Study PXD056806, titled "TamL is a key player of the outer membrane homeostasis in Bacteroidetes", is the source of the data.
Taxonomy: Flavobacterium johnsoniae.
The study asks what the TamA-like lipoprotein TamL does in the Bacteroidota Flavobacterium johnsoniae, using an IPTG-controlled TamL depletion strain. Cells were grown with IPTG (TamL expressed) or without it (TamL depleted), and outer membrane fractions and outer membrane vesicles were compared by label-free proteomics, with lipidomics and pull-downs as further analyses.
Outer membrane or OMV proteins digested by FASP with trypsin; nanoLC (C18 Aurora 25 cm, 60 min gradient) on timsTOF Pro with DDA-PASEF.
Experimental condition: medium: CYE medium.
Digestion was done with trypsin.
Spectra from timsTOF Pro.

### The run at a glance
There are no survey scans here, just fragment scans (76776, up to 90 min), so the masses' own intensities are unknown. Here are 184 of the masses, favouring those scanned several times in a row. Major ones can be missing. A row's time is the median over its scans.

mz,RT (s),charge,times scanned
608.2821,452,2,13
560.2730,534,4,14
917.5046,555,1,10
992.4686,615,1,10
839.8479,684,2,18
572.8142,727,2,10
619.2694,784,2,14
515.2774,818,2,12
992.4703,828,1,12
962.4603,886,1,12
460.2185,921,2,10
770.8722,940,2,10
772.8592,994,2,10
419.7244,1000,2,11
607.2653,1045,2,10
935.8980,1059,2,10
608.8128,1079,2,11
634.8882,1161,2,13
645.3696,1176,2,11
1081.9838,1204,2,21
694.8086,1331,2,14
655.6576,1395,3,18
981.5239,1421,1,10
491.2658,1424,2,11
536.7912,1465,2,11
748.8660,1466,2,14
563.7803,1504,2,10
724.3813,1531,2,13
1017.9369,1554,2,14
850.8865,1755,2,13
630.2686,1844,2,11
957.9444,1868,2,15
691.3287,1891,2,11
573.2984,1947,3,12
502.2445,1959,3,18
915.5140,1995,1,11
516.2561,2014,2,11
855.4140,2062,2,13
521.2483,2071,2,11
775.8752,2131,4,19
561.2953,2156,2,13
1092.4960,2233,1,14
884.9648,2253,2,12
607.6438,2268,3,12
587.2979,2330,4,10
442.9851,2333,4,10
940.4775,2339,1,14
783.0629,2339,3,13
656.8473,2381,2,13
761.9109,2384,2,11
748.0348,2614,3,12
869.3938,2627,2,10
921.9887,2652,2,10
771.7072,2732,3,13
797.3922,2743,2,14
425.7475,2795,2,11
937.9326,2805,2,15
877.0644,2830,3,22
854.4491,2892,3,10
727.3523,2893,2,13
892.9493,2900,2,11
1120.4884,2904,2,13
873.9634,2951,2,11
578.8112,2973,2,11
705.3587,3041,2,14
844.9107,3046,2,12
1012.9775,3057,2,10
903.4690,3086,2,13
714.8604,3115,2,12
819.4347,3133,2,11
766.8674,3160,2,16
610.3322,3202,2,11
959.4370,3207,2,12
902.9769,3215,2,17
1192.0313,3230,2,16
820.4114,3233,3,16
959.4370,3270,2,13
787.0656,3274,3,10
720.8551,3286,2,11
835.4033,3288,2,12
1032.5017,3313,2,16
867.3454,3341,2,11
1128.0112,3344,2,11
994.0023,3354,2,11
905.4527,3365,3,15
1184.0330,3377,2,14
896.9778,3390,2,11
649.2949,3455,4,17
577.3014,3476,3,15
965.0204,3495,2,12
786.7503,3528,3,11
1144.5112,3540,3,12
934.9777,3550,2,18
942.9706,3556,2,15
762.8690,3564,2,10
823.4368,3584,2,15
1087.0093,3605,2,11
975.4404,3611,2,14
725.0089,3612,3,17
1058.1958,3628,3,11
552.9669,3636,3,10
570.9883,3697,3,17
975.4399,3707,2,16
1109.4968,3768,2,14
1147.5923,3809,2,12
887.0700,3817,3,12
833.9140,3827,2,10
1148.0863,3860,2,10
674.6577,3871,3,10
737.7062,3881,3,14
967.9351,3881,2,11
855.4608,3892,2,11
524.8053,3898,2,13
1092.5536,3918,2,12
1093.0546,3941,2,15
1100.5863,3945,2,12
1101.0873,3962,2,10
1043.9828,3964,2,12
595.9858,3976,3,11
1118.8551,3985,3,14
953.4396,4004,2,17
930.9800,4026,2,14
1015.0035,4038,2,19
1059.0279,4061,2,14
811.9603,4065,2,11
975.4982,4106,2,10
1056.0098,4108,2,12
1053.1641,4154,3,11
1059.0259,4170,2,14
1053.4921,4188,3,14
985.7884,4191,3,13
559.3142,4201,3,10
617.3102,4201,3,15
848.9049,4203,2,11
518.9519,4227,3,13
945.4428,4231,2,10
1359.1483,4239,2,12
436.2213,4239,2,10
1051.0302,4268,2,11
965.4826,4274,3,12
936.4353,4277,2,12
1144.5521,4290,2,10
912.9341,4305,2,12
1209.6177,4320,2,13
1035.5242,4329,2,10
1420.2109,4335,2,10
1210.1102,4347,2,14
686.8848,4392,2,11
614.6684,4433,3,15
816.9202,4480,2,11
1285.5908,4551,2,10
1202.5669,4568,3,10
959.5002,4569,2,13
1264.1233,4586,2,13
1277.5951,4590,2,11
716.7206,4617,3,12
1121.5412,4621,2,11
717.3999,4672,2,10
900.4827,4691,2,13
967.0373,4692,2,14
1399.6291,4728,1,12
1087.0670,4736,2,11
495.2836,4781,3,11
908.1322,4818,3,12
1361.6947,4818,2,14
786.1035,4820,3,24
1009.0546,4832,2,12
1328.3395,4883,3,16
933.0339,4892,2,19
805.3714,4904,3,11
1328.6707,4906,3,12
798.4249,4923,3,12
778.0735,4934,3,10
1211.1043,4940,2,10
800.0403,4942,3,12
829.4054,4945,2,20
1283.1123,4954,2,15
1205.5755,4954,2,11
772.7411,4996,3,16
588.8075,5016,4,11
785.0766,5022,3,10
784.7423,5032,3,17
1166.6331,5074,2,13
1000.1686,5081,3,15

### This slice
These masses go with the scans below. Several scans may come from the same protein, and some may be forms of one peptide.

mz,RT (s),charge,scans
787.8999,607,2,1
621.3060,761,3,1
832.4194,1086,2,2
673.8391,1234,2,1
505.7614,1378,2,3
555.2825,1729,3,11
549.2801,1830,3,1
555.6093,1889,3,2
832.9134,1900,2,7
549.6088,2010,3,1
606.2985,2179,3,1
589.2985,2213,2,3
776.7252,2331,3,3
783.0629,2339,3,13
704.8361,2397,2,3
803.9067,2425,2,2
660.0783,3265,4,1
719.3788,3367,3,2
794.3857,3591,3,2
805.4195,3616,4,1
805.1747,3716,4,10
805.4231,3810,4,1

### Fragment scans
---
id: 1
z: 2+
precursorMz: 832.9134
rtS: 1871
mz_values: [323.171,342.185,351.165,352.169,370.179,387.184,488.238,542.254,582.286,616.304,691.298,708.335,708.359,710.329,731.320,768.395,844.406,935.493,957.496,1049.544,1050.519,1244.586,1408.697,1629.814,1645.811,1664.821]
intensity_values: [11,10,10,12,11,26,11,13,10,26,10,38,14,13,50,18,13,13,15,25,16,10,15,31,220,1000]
Marked peaks: 708.34 = y6; 1049.54 = y9 +DLL; 768.40 = y13^2; 387.18 = b3 +Q[Deamidated]KE; 488.24 = b4 +T; 616.30 = b5 +Q; 731.32 = b6 +D; 844.41 = b7 +L; 957.50 = b8 +L; 710.33 = b12^2; 691.30 = y6-NH3; 1664.82 = parent
Top candidate: Q[Deamidated]KETQDLLNSC[Carbamidomethyl]TVK (90%)
Protein: Chemotaxis protein MotB (SAMN05444388_11065, A0A1M5SNU0)

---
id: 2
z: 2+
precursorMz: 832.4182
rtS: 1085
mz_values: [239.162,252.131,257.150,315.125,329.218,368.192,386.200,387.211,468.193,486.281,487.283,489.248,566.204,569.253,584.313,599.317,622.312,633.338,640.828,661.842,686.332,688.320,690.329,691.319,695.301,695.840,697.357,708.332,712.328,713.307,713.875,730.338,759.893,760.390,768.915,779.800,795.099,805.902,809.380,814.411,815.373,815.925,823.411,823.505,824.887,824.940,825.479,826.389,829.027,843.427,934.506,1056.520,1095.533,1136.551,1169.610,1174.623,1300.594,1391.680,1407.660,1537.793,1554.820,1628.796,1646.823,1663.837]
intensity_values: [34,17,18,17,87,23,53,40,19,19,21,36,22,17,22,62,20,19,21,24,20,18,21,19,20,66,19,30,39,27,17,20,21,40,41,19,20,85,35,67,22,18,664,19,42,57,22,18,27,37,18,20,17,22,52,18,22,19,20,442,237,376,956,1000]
Against scan 1, this peptide measures about 0.99 Da lighter. Shared peaks include scan 1's y6. Shifted by that mass: scan 1's b3 to 386.20, b6 to 730.34, b7 to 843.43.
Marked peaks: 708.33 = y6; 934.51 = y8 +LL; 1407.66 = y12; 386.20 = b3 +QKE; 730.34 = b6 +TQD; 843.43 = b7 +L; 329.22 = y3-H2O; 489.25 = y4-H2O; 690.33 = y6-H2O; 691.32 = y6-NH3; 695.84 = y12-NH3^2; 368.19 = b3-H2O; 712.33 = b6-H2O; 713.31 = b6-NH3; 826.39 = b7-NH3; 1300.59 = b11-NH3; 823.41 = parent-H2O^2; 1663.84 = parent
Top candidate: QKETQDLLNSC[Carbamidomethyl]TVK (90%)
Protein: Chemotaxis protein MotB (SAMN05444388_11065, A0A1M5SNU0)

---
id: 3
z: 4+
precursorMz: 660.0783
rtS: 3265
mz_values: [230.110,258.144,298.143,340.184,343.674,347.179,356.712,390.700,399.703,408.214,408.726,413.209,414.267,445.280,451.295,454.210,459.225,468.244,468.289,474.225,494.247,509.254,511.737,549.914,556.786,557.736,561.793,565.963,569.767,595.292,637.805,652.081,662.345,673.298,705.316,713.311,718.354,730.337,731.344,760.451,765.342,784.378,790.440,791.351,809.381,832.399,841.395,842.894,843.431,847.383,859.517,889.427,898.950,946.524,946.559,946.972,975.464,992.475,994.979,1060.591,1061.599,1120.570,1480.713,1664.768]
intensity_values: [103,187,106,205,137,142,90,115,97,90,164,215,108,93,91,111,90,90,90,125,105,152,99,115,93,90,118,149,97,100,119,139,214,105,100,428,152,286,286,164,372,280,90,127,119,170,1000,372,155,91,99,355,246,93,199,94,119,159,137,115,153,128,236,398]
Marked peaks: 765.34 = y6; 992.48 = y8 +LN; 1120.57 = y9 +K; 1480.71 = y12 +C[Carbamidomethyl]TV; 494.25 = y12^3; 784.38 = y13^2 +S; 841.40 = y14^2 +N; 730.34 = b6; 843.43 = b7 +L; 258.14 = y2-H2O; 1664.77 = y14-NH3; 832.40 = y14-H2O^2; 889.43 = y15-NH3^2; 713.31 = b6-NH3; 413.21 = b7-H2O^2
Top candidate: QKETQDLLNSC[Carbamidomethyl]TVKLNSC[Carbamidomethyl]LEEK (90%)
Protein: Chemotaxis protein MotB (SAMN05444388_11065, A0A1M5SNU0)

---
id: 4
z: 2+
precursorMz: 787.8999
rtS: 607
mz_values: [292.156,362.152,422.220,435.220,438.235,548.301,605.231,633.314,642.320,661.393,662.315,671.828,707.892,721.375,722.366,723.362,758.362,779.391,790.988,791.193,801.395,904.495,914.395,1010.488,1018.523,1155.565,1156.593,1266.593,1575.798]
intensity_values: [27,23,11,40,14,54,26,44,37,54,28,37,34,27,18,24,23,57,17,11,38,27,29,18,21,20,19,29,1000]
Marked peaks: 435.22 = y4; 548.30 = y5 +I; 661.39 = y6 +L; 1018.52 = y9 +NQD; 1155.57 = y10 +H; 642.32 = y11^2 +Q; 914.40 = b7; 1266.59 = y11-NH3; 633.31 = y11-H2O^2; 1010.49 = b8-NH3; 662.32 = b11-H2O^2; 779.39 = parent-NH3^2
Top candidate: YKQHNQDLINSSK (99%)
Protein: Chemotaxis protein MotB (SAMN05444388_11065, A0A1M5SNU0)

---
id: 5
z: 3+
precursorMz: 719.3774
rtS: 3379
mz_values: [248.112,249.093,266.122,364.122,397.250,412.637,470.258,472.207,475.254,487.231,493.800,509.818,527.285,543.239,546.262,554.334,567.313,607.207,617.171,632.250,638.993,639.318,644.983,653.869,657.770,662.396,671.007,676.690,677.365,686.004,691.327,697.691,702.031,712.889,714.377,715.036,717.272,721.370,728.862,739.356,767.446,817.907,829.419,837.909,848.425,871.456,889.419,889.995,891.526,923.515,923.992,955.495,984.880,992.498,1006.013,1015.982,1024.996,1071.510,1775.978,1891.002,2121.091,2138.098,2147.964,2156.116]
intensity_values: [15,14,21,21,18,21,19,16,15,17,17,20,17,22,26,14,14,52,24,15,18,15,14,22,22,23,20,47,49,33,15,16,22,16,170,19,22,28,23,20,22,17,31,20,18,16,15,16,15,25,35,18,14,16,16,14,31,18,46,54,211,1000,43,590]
Marked peaks: 662.40 = y6; 509.82 = y9^2 +KDL; 653.87 = y12^2 +NSS; 1775.98 = y16; 1891.00 = y17 +N[Deamidated]; 676.69 = y18^3 +H; 266.12 = b2 +QH; 691.33 = b12^2; 1006.01 = y18-NH3^2; 248.11 = b2-H2O; 364.12 = b3-NH3; 607.21 = b5-NH3; 739.36 = b13-NH3^2; 2156.12 = parent
Top candidate: QHN[Deamidated]QDLINSSKDLTVLTTK (60%)
Protein: Chemotaxis protein MotB (SAMN05444388_11065, A0A1M5SNU0), if the peptide is right

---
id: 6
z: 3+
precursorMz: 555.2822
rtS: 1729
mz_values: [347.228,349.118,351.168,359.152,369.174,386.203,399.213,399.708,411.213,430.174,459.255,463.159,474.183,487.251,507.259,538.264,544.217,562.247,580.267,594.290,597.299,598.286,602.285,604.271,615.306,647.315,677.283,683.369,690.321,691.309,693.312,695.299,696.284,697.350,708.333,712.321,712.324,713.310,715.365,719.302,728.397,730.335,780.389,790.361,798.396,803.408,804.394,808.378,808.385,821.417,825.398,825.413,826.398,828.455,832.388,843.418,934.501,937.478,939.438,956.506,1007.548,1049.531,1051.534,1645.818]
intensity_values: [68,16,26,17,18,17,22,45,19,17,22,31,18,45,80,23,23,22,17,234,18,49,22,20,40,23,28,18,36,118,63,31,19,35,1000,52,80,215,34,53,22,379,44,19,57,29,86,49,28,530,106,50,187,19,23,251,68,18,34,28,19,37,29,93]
The same neutral mass as scan 2, at another charge, but 11 min later. The peaks in common include that scan's b3, b6, b7, y6 and y8.
Marked peaks: 347.23 = y3 +TVK; 507.26 = y4 +C[Carbamidomethyl]; 594.29 = y5 +S; 708.33 = y6 +N; 821.42 = y7 +L; 411.21 = y7^2; 934.50 = y8 +L; 1049.53 = y9 +D; 386.20 = b3 +QKE; 487.25 = b4 +T; 615.31 = b5 +Q; 730.34 = b6 +D; 843.42 = b7 +L; 956.51 = b8 +L; 690.32 = y6-H2O; 691.31 = y6-NH3; 803.41 = y7-H2O; 804.39 = y7-NH3; 369.17 = b3-NH3; 597.30 = b5-H2O; 598.29 = b5-NH3; 712.32 = b6-H2O; 713.31 = b6-NH3; 825.41 = b7-H2O; 826.40 = b7-NH3; 459.26 = a4; 349.12 = int(SC[Carbamidomethyl]T); 463.16 = int(NSC[Carbamidomethyl]T); 474.18 = int(ETQD)
Top candidate: QKETQDLLNSC[Carbamidomethyl]TVK (99%)
Protein: Chemotaxis protein MotB (SAMN05444388_11065, A0A1M5SNU0)

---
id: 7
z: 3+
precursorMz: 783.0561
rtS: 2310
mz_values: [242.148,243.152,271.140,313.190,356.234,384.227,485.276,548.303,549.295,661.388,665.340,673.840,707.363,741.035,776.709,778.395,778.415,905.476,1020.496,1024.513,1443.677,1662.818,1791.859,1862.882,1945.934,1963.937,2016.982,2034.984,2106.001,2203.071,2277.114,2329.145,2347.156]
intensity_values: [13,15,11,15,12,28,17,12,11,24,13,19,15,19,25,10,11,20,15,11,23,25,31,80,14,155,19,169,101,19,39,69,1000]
Marked peaks: 548.30 = y5; 661.39 = y6 +L; 1662.82 = y14; 1791.86 = y15 +E; 1862.88 = y16 +A; 1963.94 = y17 +T; 2034.98 = y18 +A; 2106.00 = y19 +A; 242.15 = b3 +AGL; 313.19 = b4 +A; 384.23 = b5 +A; 485.28 = b6 +T; 1443.68 = b14; 1945.93 = y17-H2O; 2016.98 = y18-H2O; 2347.16 = parent
Top candidate: AGLAATAESYKQHN[Deamidated]QDLINSSK (45%); or AGLAATAESYKQ[Deamidated]HNQDLINSSK (25%); or AGLAATAESYKQHNQ[Deamidated]DLINSSK (10%)
The fragments leave the site open.
Protein: Chemotaxis protein MotB (SAMN05444388_11065, A0A1M5SNU0), if the peptide is right

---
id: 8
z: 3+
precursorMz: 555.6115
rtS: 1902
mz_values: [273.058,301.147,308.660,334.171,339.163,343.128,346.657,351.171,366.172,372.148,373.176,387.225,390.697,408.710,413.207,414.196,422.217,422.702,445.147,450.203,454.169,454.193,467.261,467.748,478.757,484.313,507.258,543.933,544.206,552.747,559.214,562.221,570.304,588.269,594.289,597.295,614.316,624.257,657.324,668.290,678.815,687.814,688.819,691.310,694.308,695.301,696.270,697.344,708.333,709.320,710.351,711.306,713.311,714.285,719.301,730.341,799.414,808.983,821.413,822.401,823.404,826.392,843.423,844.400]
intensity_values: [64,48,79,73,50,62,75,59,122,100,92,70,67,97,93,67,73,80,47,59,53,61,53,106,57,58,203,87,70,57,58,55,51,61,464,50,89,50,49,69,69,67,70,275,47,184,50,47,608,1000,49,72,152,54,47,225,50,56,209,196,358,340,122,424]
Marked peaks: 507.26 = y4; 594.29 = y5 +S; 709.32 = y6 +N[Deamidated]; 822.40 = y7 +L; 730.34 = b6; 843.42 = b7 +L; 422.22 = b7^2; 478.76 = b8^2 +L; 691.31 = y6-H2O; 597.30 = b5-H2O; 713.31 = b6-NH3; 826.39 = b7-NH3; 413.21 = b7-H2O^2
Top candidate: QKETQDLLN[Deamidated]SC[Carbamidomethyl]TVK (30%); or QKETQ[Deamidated]DLLNSC[Carbamidomethyl]TVK (25%); or Q[Deamidated]KETQDLLNSC[Carbamidomethyl]TVK (20%); or QKETQDLLNSC[Carbamidomethyl]TVK picked at isotope +1 (10%)
Protein: Chemotaxis protein MotB (SAMN05444388_11065, A0A1M5SNU0)

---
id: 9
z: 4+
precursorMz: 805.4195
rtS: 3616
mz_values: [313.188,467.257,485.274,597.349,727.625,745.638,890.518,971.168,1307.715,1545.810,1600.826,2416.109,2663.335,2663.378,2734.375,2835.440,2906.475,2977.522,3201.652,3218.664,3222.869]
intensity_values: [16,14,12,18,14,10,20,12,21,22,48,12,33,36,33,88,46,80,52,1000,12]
Marked peaks: 890.52 = y8; 1307.72 = y12; 2663.34 = y23; 2734.38 = y24 +A; 2835.44 = y25 +T; 2906.48 = y26 +A; 2977.52 = y27 +A; 1545.81 = y28^2 +L; 313.19 = b4; 485.27 = b6 +AT; 467.26 = b6-H2O; 3218.66 = parent
Top candidate: AGLAATAESYKQHNQDLIN[Deamidated]SSKDLTVLTTK (70%); or AGLAATAESYKQHN[Deamidated]QDLINSSKDLTVLTTK (5%)
The fragments leave the site open.
Protein: Chemotaxis protein MotB (SAMN05444388_11065, A0A1M5SNU0), if the peptide is right

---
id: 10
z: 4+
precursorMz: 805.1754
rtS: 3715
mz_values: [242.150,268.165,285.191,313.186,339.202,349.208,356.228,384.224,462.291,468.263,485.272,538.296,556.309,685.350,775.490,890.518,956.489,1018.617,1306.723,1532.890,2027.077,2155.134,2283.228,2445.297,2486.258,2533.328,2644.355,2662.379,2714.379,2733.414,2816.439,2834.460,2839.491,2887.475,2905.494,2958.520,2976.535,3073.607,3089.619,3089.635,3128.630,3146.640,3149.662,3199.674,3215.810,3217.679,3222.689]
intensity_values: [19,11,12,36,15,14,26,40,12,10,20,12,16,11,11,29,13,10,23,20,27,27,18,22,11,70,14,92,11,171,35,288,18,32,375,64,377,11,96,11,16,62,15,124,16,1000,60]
Marked peaks: 349.21 = y3 +TTK; 462.29 = y4 +L; 775.49 = y7 +LTV; 890.52 = y8 +D; 1018.62 = y9 +K; 1306.72 = y12 +NSS; 1532.89 = y14 +LI; 2027.08 = y18; 2155.13 = y19 +Q; 2283.23 = y20 +K; 2533.33 = y22 +SY; 2662.38 = y23 +E; 2733.41 = y24 +A; 2834.46 = y25 +T; 2905.49 = y26 +A; 2976.54 = y27 +A; 3089.62 = y28 +L; 3146.64 = y29 +G; 242.15 = b3 +AGL; 313.19 = b4 +A; 384.22 = b5 +A; 485.27 = b6 +T; 556.31 = b7 +A; 685.35 = b8 +E; 956.49 = b18^2; 2644.36 = y23-H2O; 2816.44 = y25-H2O; 2887.48 = y26-H2O; 2958.52 = y27-H2O; 3128.63 = y29-H2O; 538.30 = b7-H2O; 285.19 = a4; 356.23 = a5; 3217.68 = parent
Top candidate: AGLAATAESYKQHNQDLINSSKDLTVLTTK (99%)
Protein: Chemotaxis protein MotB (SAMN05444388_11065, A0A1M5SNU0)

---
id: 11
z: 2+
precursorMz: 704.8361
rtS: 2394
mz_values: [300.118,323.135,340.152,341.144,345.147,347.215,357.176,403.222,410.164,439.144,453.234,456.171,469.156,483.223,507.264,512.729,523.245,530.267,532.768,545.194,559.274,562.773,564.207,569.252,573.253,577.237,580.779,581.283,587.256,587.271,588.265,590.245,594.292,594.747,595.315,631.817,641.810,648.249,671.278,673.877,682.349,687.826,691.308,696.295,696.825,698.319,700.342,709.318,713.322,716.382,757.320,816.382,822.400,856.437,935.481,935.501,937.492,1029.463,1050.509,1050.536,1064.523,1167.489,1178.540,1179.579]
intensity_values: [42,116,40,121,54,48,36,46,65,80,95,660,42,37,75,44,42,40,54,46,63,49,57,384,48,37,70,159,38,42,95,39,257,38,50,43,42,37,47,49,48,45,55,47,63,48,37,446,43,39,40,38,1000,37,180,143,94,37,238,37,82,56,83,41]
Marked peaks: 507.26 = y4; 594.29 = y5 +S; 709.32 = y6 +N[Deamidated]; 822.40 = y7 +L; 935.48 = y8 +L; 1050.51 = y9 +D; 587.27 = b5; 700.34 = b6 +L; 691.31 = y6-H2O; 580.78 = y10-H2O^2; 581.28 = y10-NH3^2; 341.14 = b3-H2O; 456.17 = b4-H2O; 569.25 = b5-H2O; 682.35 = b6-H2O; 559.27 = a5; 357.18 = int(QDL)
Top candidate: ETQDLLN[Deamidated]SC[Carbamidomethyl]TVK (99%)
Protein: Chemotaxis protein MotB (SAMN05444388_11065, A0A1M5SNU0)

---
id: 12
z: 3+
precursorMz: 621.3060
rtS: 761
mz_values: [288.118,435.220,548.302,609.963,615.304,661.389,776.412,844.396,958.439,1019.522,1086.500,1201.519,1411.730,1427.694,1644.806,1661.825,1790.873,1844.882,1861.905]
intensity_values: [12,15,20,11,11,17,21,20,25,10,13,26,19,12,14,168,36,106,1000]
Compared with scan 4, this peptide measures about 287.11 Da heavier. Recurring here: scan 4's y4, y5 and y6. Moved by the same mass: scan 4's b7 to 1201.52 (b10 here).
Marked peaks: 435.22 = y4; 548.30 = y5 +I; 661.39 = y6 +L; 776.41 = y7 +D; 1411.73 = y12; 1661.83 = y14 +SY; 1790.87 = y15 +E; 288.12 = b3 +AES; 844.40 = b7; 958.44 = b8 +N; 1086.50 = b9 +Q; 1201.52 = b10 +D; 1427.69 = b12 +LI; 1644.81 = y14-NH3; 615.30 = parent-H2O^3; 1861.91 = parent
Top candidate: AESYKQHNQDLINSSK (99%)
Protein: Chemotaxis protein MotB (SAMN05444388_11065, A0A1M5SNU0)

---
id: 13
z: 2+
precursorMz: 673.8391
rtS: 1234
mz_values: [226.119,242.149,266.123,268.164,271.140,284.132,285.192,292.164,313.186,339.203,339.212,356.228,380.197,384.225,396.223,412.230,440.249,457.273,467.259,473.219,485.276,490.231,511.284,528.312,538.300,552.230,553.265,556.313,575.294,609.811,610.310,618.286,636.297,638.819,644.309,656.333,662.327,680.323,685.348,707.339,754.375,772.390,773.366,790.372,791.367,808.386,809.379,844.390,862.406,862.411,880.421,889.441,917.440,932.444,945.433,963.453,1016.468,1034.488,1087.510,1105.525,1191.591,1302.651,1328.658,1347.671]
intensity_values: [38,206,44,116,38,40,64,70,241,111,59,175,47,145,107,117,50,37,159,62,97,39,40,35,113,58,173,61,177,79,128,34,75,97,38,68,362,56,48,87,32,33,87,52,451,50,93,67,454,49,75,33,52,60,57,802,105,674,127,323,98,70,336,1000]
Against scan 10, the neutral mass is about 1871.01 Da lighter. Shared peaks include that scan's b3, b4, b5, b6, b7 and b8. Shifted by that mass: that scan's y19 to 284.13 (y2 here), y22 to 662.33 (y5 here), y23 to 791.37 (y6 here), y24 to 862.41 (y7 here), y25 to 963.45 (y8 here).
Marked peaks: 284.13 = y2 +QH; 412.23 = y3 +K; 575.29 = y4 +Y; 662.33 = y5 +S; 791.37 = y6 +E; 862.41 = y7 +A; 963.45 = y8 +T; 1034.49 = y9 +A; 1105.53 = y10 +A; 553.27 = y10^2; 609.81 = y11^2 +L; 242.15 = b3 +AGL; 313.19 = b4 +A; 384.23 = b5 +A; 485.28 = b6 +T; 556.31 = b7 +A; 685.35 = b8 +E; 772.39 = b9 +S; 1191.59 = b12 +YKQ; 266.12 = y2-H2O; 644.31 = y5-H2O; 773.37 = y6-H2O; 844.39 = y7-H2O; 945.43 = y8-H2O; 473.22 = y8-H2O^2; 1016.47 = y9-H2O; 1087.51 = y10-H2O; 467.26 = b6-H2O; 538.30 = b7-H2O; 754.38 = b9-H2O; 917.44 = b10-H2O; 285.19 = a4; 356.23 = a5; 528.31 = a7; 292.16 = int(YK)
Top candidate: AGLAATAESYKQH (99%)
Protein: Chemotaxis protein MotB (SAMN05444388_11065, A0A1M5SNU0)

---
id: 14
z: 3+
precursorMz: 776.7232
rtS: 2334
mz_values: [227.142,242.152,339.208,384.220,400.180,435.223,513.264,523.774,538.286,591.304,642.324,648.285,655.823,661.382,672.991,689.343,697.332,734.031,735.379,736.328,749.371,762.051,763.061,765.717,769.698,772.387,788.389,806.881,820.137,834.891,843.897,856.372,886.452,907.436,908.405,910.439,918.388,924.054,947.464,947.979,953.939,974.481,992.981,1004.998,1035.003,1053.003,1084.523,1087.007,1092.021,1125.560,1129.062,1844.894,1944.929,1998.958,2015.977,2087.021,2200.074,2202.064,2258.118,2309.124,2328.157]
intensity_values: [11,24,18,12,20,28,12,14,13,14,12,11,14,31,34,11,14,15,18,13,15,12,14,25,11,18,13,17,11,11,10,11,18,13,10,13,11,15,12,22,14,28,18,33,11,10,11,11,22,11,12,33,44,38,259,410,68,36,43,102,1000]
Marked peaks: 435.22 = y4; 661.38 = y6 +LI; 642.32 = y11^2; 1944.93 = y17; 2015.98 = y18 +A; 2087.02 = y19 +A; 2200.07 = y20 +L; 734.03 = y20^3; 1129.06 = y21^2 +G; 242.15 = b3 +AGL; 384.22 = b5 +AA; 655.82 = b13^2; 947.46 = b18^2; 886.45 = y8-H2O; 1844.89 = y16-NH3; 1998.96 = y18-NH3; 1035.00 = y19-H2O^2; 1092.02 = y20-NH3^2; 2328.16 = parent
Top candidate: AGLAAT[Dehydrated]AESYKQHNQDLINSSK (15%); or AGLAATAES[Dehydrated]YKQHNQDLINSSK (10%); or AGLAATAE[Dehydrated]SYKQHNQDLINSSK (5%)
The fragments leave the site open.
Protein: Chemotaxis protein MotB (SAMN05444388_11065, A0A1M5SNU0), if the peptide is right

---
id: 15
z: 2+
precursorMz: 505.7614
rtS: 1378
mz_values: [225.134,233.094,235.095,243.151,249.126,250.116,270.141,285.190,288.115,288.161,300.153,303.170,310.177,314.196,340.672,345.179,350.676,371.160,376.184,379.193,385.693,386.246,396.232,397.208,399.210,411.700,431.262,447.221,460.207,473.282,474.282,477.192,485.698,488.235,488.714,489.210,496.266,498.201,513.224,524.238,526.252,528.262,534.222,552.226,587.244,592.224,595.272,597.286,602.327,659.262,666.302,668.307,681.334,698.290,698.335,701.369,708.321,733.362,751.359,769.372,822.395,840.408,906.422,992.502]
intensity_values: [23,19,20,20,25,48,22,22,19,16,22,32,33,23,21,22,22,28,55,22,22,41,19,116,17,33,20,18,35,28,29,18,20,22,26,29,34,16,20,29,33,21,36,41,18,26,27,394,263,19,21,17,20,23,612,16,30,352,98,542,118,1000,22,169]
Compared with scan 13, the neutral mass is about 336.16 Da lighter. Shifted by that mass: scan 13's y7 to 526.25 (y4 here), y9 to 698.34 (y6 here), y10 to 769.37 (y7 here).
Marked peaks: 310.18 = y2 +YK; 397.21 = y3 +S; 526.25 = y4 +E; 597.29 = y5 +A; 698.34 = y6 +T; 769.37 = y7 +A; 840.41 = y8 +A; 379.19 = y3-H2O; 751.36 = y7-H2O; 376.18 = y7-H2O^2; 822.40 = y8-H2O; 411.70 = y8-H2O^2
Top candidate: GLAATAESYK (99%)
Protein: Chemotaxis protein MotB (SAMN05444388_11065, A0A1M5SNU0)

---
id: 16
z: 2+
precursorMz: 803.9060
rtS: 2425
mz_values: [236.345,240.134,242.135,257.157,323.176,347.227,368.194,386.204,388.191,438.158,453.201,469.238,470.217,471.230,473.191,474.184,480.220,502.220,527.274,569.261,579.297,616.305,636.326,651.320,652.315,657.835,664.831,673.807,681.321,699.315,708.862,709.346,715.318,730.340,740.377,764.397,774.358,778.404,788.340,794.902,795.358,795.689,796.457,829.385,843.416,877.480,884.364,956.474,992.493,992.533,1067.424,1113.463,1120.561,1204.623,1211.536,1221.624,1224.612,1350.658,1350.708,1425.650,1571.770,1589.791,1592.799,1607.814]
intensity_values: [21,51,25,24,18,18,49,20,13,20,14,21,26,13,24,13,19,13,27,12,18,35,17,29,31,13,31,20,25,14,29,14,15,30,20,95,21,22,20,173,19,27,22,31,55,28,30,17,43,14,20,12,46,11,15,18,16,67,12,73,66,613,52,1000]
Against scan 2, this peptide measures about 57.02 Da lighter. Recurring here: scan 2's b3, b6 and b7. Moved by the same mass: scan 2's y6 to 651.32, y8 to 877.48, y12 to 1350.66.
Marked peaks: 347.23 = y3 +TVK; 651.32 = y6 +NSC; 764.40 = y7 +L; 877.48 = y8 +L; 992.49 = y9 +D; 1120.56 = y10 +Q; 1221.62 = y11 +T; 1350.66 = y12 +E; 257.16 = b2 +QK; 386.20 = b3 +E; 730.34 = b6 +TQD; 843.42 = b7 +L; 579.30 = b10^2 +LNS; 681.32 = b12^2 +CT; 240.13 = b2-NH3; 368.19 = b3-H2O; 469.24 = b4-H2O; 470.22 = b4-NH3; 527.27 = b9-NH3^2; 794.90 = parent-H2O^2; 474.18 = int(ETQD)
Top candidate: QKETQDLLNSCTVK (99%)
Protein: Chemotaxis protein MotB (SAMN05444388_11065, A0A1M5SNU0)

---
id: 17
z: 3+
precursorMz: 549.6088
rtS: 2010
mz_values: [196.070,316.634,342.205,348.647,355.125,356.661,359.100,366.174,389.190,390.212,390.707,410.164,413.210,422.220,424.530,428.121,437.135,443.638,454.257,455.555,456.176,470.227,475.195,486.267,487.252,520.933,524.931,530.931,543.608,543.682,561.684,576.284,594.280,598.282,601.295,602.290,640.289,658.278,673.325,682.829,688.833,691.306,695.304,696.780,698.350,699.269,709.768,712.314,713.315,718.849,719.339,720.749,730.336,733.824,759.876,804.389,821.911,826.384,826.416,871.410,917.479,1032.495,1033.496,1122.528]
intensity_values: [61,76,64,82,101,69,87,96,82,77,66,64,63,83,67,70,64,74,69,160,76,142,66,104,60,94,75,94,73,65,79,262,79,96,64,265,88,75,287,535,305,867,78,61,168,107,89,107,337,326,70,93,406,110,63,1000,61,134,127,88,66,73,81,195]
Compared with scan 2, this peptide measures about 17.02 Da lighter. Shared peaks include that scan's b6. Shifted by that mass: that scan's y6 to 691.31, y8 to 917.48.
Marked peaks: 594.28 = y5; 691.31 = y6 +N[Ammonia-loss]; 804.39 = y7 +L; 917.48 = y8 +L; 1032.50 = y9 +D; 759.88 = y13^2; 487.25 = b4; 730.34 = b6 +QD; 422.22 = b7^2 +L; 576.28 = y5-H2O; 470.23 = b4-NH3; 598.28 = b5-NH3; 712.31 = b6-H2O; 713.32 = b6-NH3; 356.66 = b6-H2O^2; 826.38 = b7-NH3; 413.21 = b7-H2O^2; 1122.53 = b10-H2O; 543.61 = parent-H2O^3; 1033.50 = y9 M+1
Top candidate: QKETQDLLN[Ammonia-loss]SC[Carbamidomethyl]TVK (75%)
Protein: Chemotaxis protein MotB (SAMN05444388_11065, A0A1M5SNU0), if the peptide is right

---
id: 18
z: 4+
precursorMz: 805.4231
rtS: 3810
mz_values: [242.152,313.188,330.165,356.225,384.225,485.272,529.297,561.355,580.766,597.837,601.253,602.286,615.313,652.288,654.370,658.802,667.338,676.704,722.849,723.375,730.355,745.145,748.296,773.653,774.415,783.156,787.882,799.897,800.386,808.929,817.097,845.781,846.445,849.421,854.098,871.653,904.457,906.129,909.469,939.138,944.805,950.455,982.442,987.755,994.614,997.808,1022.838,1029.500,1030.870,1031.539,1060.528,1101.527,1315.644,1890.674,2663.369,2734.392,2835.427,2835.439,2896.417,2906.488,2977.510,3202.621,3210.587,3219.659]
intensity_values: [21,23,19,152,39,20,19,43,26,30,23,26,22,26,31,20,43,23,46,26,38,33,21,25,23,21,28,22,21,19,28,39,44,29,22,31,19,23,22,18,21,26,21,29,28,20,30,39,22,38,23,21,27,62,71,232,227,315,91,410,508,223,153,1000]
Marked peaks: 561.36 = y5; 242.15 = b3 +AGL; 313.19 = b4 +A; 384.23 = b5 +A; 485.27 = b6 +T; 667.34 = b8-H2O
Top candidate: AGLAATAESYKQHNQDLINSSKDLTVLTTK picked at isotope +1 (40%); or AGLAATAESYKQHN[Deamidated]QDLINSSKDLTVLTTK (5%)
Protein: Chemotaxis protein MotB (SAMN05444388_11065, A0A1M5SNU0), if the peptide is right

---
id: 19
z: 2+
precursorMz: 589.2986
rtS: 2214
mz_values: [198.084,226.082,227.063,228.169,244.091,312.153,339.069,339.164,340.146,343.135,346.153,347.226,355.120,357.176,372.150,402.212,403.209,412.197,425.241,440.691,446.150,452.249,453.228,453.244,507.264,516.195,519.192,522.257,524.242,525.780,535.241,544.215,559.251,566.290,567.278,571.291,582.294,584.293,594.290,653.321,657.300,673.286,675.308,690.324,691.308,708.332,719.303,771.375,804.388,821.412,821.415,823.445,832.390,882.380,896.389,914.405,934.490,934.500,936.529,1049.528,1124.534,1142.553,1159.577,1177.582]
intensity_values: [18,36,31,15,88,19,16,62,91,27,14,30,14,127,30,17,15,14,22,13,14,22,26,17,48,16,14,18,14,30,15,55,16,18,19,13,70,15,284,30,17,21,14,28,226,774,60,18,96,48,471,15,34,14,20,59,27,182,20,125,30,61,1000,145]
Relative to scan 6, the neutral mass is about 486.24 Da lighter. The peaks in common include that scan's y3, y5, y6, y7, y8 and y9. Moved by the same mass: scan 6's b6 to 244.09 (b2 here), b7 to 357.18 (b3 here).
Marked peaks: 347.23 = y3 +TVK; 594.29 = y5 +SC[Carbamidomethyl]; 708.33 = y6 +N; 821.42 = y7 +L; 934.50 = y8 +L; 1049.53 = y9 +D; 244.09 = b2 +QD; 357.18 = b3 +L; 228.17 = y2-H2O; 690.32 = y6-H2O; 691.31 = y6-NH3; 346.15 = y6-NH3^2; 804.39 = y7-NH3; 226.08 = b2-H2O; 227.06 = b2-NH3; 339.16 = b3-H2O; 340.15 = b3-NH3; 452.25 = b4-H2O; 453.23 = b4-NH3; 566.29 = b5-H2O; 567.28 = b5-NH3; 653.32 = b6-H2O; 914.41 = b8-H2O; 1177.58 = parent
Top candidate: QDLLNSC[Carbamidomethyl]TVK (99%)
Protein: Chemotaxis protein MotB (SAMN05444388_11065, A0A1M5SNU0)

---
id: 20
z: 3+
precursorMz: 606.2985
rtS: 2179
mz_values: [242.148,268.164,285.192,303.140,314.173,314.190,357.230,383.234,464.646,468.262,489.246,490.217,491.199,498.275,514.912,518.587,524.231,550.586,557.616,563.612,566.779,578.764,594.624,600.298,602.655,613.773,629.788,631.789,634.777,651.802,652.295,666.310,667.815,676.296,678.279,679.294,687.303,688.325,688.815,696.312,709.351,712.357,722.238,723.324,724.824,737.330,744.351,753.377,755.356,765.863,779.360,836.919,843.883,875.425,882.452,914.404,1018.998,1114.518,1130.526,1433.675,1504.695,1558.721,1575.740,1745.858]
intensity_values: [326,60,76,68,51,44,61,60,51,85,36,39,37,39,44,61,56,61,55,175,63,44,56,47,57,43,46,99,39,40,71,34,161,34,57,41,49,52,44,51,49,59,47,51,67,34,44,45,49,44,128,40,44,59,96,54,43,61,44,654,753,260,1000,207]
Marked peaks: 882.45 = y7; 566.78 = y9^2 +SY; 1433.68 = y12 +TAE; 1504.70 = y13 +A; 1575.74 = y14 +A; 1745.86 = y16 +GL; 242.15 = b3 +AGL; 737.33 = y6-NH3; 1114.52 = y9-H2O; 744.35 = y13-NH3^2; 1558.72 = y14-NH3; 779.36 = y14-H2O^2; 600.30 = parent-H2O^3
Top candidate: AGLAATAESYKQHNQDL (35%)
Protein: Chemotaxis protein MotB (SAMN05444388_11065, A0A1M5SNU0), if the peptide is right

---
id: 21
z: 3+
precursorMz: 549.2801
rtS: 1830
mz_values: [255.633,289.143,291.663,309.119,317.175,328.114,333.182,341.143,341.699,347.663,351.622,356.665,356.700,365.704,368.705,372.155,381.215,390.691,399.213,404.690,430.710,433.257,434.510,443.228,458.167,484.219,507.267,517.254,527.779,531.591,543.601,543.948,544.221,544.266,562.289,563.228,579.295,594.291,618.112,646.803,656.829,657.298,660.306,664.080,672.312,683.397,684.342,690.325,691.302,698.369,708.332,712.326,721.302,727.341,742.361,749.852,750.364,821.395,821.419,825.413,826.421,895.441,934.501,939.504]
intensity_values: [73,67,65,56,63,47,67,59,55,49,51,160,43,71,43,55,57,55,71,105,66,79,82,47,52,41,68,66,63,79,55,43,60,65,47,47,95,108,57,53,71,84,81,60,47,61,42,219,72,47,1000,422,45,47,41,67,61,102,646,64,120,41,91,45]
Marked peaks: 507.27 = y4; 594.29 = y5 +S; 708.33 = y6 +N; 821.42 = y7 +L; 934.50 = y8 +L; 712.33 = b6; 356.67 = b6^2; 825.41 = b7 +L; 750.36 = b13^2; 690.33 = y6-H2O; 691.30 = y6-NH3; 579.30 = b5-H2O; 347.66 = b6-H2O^2; 404.69 = b7-NH3^2; 543.60 = parent-NH3^3; 341.14 = int(ET[Dehydrated]Q)
Top candidate: QKET[Dehydrated]QDLLNSC[Carbamidomethyl]TVK (20%); or QKE[Dehydrated]TQDLLNSC[Carbamidomethyl]TVK (10%); or QKETQD[Dehydrated]LLNSC[Carbamidomethyl]TVK (5%)
The fragments leave the site open.
Protein: Chemotaxis protein MotB (SAMN05444388_11065, A0A1M5SNU0), if the peptide is right

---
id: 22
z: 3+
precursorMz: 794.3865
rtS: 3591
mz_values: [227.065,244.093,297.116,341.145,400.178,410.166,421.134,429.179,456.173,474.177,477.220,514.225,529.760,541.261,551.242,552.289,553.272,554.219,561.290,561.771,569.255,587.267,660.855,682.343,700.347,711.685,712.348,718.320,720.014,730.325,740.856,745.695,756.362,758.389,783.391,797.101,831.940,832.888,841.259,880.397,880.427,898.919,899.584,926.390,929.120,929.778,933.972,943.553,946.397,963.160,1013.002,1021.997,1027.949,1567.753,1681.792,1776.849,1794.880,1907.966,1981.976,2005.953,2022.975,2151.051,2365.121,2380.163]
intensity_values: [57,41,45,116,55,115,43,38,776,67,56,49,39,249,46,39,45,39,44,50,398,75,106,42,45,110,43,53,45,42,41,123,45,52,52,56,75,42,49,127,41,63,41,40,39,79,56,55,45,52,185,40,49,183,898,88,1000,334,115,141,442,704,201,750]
Compared with scan 11, this peptide measures about 972.48 Da heavier. Shared peaks include scan 11's b5 and b6. Shifted by that mass: that scan's y6 to 1681.79 (y14 here), y7 to 1794.88 (y15 here), y8 to 1907.97 (y16 here), y9 to 2022.98 (y17 here).
Marked peaks: 660.86 = y11^2; 740.86 = y12^2 +C[Carbamidomethyl]; 1567.75 = y13 +S; 1681.79 = y14 +N; 1794.88 = y15 +L; 1907.97 = y16 +L; 2022.98 = y17 +D; 2151.05 = y18 +Q; 474.18 = b4; 587.27 = b5 +L; 700.35 = b6 +L; 832.89 = y14-NH3^2; 1776.85 = y15-H2O; 2005.95 = y17-NH3; 341.15 = b3-H2O; 456.17 = b4-H2O; 569.26 = b5-H2O; 682.34 = b6-H2O; 244.09 = int(QD)
Top candidate: ETQDLLNSC[Carbamidomethyl]TVKLNSC[Carbamidomethyl]LEEK (90%)
Protein: Chemotaxis protein MotB (SAMN05444388_11065, A0A1M5SNU0)

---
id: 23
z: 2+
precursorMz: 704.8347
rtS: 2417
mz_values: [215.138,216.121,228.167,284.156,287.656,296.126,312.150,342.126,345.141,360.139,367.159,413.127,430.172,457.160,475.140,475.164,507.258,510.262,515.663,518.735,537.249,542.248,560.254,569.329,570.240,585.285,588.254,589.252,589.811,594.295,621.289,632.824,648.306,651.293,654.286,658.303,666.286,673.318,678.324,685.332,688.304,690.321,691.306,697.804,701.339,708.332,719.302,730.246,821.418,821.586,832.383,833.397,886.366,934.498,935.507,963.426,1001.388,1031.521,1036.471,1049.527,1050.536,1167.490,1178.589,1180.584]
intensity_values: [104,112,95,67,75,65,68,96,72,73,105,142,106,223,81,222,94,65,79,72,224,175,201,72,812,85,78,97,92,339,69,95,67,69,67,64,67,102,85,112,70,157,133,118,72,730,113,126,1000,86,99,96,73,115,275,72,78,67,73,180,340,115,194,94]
Against scan 1, the neutral mass is about 256.16 Da lighter. Shared peaks include scan 1's y6 and y9. Moved by the same mass: that scan's b5 to 360.14 (b3 here), b6 to 475.16 (b4 here), b7 to 588.25 (b5 here), b8 to 701.34 (b6 here).
Marked peaks: 507.26 = y4; 594.30 = y5 +S; 708.33 = y6 +N; 821.42 = y7 +L; 934.50 = y8 +L; 1049.53 = y9 +D; 360.14 = b3 +ETQ[Deamidated]; 475.16 = b4 +D; 588.25 = b5 +L; 701.34 = b6 +L; 690.32 = y6-H2O; 691.31 = y6-NH3; 1031.52 = y9-H2O; 342.13 = b3-H2O; 457.16 = b4-H2O; 570.24 = b5-H2O; 560.25 = a5
Top candidate: ETQ[Deamidated]DLLNSC[Carbamidomethyl]TVK (98%)
Protein: Chemotaxis protein MotB (SAMN05444388_11065, A0A1M5SNU0)

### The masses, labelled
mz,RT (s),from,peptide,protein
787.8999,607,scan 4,YKQHNQDLINSSK,Chemotaxis protein MotB (A0A1M5SNU0)
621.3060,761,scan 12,AESYKQHNQDLINSSK,Chemotaxis protein MotB (A0A1M5SNU0)
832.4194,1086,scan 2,QKETQDLLNSC[Carbamidomethyl]TVK,Chemotaxis protein MotB (A0A1M5SNU0)
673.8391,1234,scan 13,AGLAATAESYKQH,Chemotaxis protein MotB (A0A1M5SNU0)
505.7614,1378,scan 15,GLAATAESYK,Chemotaxis protein MotB (A0A1M5SNU0)
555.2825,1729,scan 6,QKETQDLLNSC[Carbamidomethyl]TVK,Chemotaxis protein MotB (A0A1M5SNU0)
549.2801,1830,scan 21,QKET[Dehydrated]QDLLNSC[Carbamidomethyl]TVK (only a guess),"Chemotaxis protein MotB (A0A1M5SNU0), if the peptide is right"
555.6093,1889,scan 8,QKETQDLLN[Deamidated]SC[Carbamidomethyl]TVK (modification uncertain),Chemotaxis protein MotB (A0A1M5SNU0)
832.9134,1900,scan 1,Q[Deamidated]KETQDLLNSC[Carbamidomethyl]TVK,Chemotaxis protein MotB (A0A1M5SNU0)
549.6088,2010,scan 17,QKETQDLLN[Ammonia-loss]SC[Carbamidomethyl]TVK (uncertain),"Chemotaxis protein MotB (A0A1M5SNU0), if the peptide is right"
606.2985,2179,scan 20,AGLAATAESYKQHNQDL (only a guess),"Chemotaxis protein MotB (A0A1M5SNU0), if the peptide is right"
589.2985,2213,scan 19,QDLLNSC[Carbamidomethyl]TVK,Chemotaxis protein MotB (A0A1M5SNU0)
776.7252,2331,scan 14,AGLAAT[Dehydrated]AESYKQHNQDLINSSK (only a guess),"Chemotaxis protein MotB (A0A1M5SNU0), if the peptide is right"
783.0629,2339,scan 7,AGLAATAESYKQHN[Deamidated]QDLINSSK (only a guess),"Chemotaxis protein MotB (A0A1M5SNU0), if the peptide is right"
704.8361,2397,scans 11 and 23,ETQDLLN[Deamidated]SC[Carbamidomethyl]TVK,Chemotaxis protein MotB (A0A1M5SNU0)
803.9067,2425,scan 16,QKETQDLLNSCTVK,Chemotaxis protein MotB (A0A1M5SNU0)
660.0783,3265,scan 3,QKETQDLLNSC[Carbamidomethyl]TVKLNSC[Carbamidomethyl]LEEK,Chemotaxis protein MotB (A0A1M5SNU0)
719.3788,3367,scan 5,QHN[Deamidated]QDLINSSKDLTVLTTK (uncertain),"Chemotaxis protein MotB (A0A1M5SNU0), if the peptide is right"
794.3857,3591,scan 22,ETQDLLNSC[Carbamidomethyl]TVKLNSC[Carbamidomethyl]LEEK,Chemotaxis protein MotB (A0A1M5SNU0)
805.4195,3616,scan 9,AGLAATAESYKQHNQDLIN[Deamidated]SSKDLTVLTTK (uncertain),"Chemotaxis protein MotB (A0A1M5SNU0), if the peptide is right"
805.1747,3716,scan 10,AGLAATAESYKQHNQDLINSSKDLTVLTTK,Chemotaxis protein MotB (A0A1M5SNU0)
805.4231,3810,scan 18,AGLAATAESYKQHNQDLINSSKDLTVLTTK picked at isotope +1 (only a guess),"Chemotaxis protein MotB (A0A1M5SNU0), if the peptide is right"

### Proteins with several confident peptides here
- Scans 1, 2, 3, 4, 6, 8, 10, 11, 12, 13, 15, 16, 19, 22 and 23: 10 peptides of Chemotaxis protein MotB (SAMN05444388_11065, A0A1M5SNU0). These scans cover residues 30-81 of its 277 residues. Scans 5, 7, 9, 14, 17, 18, 20 and 21 may belong here too.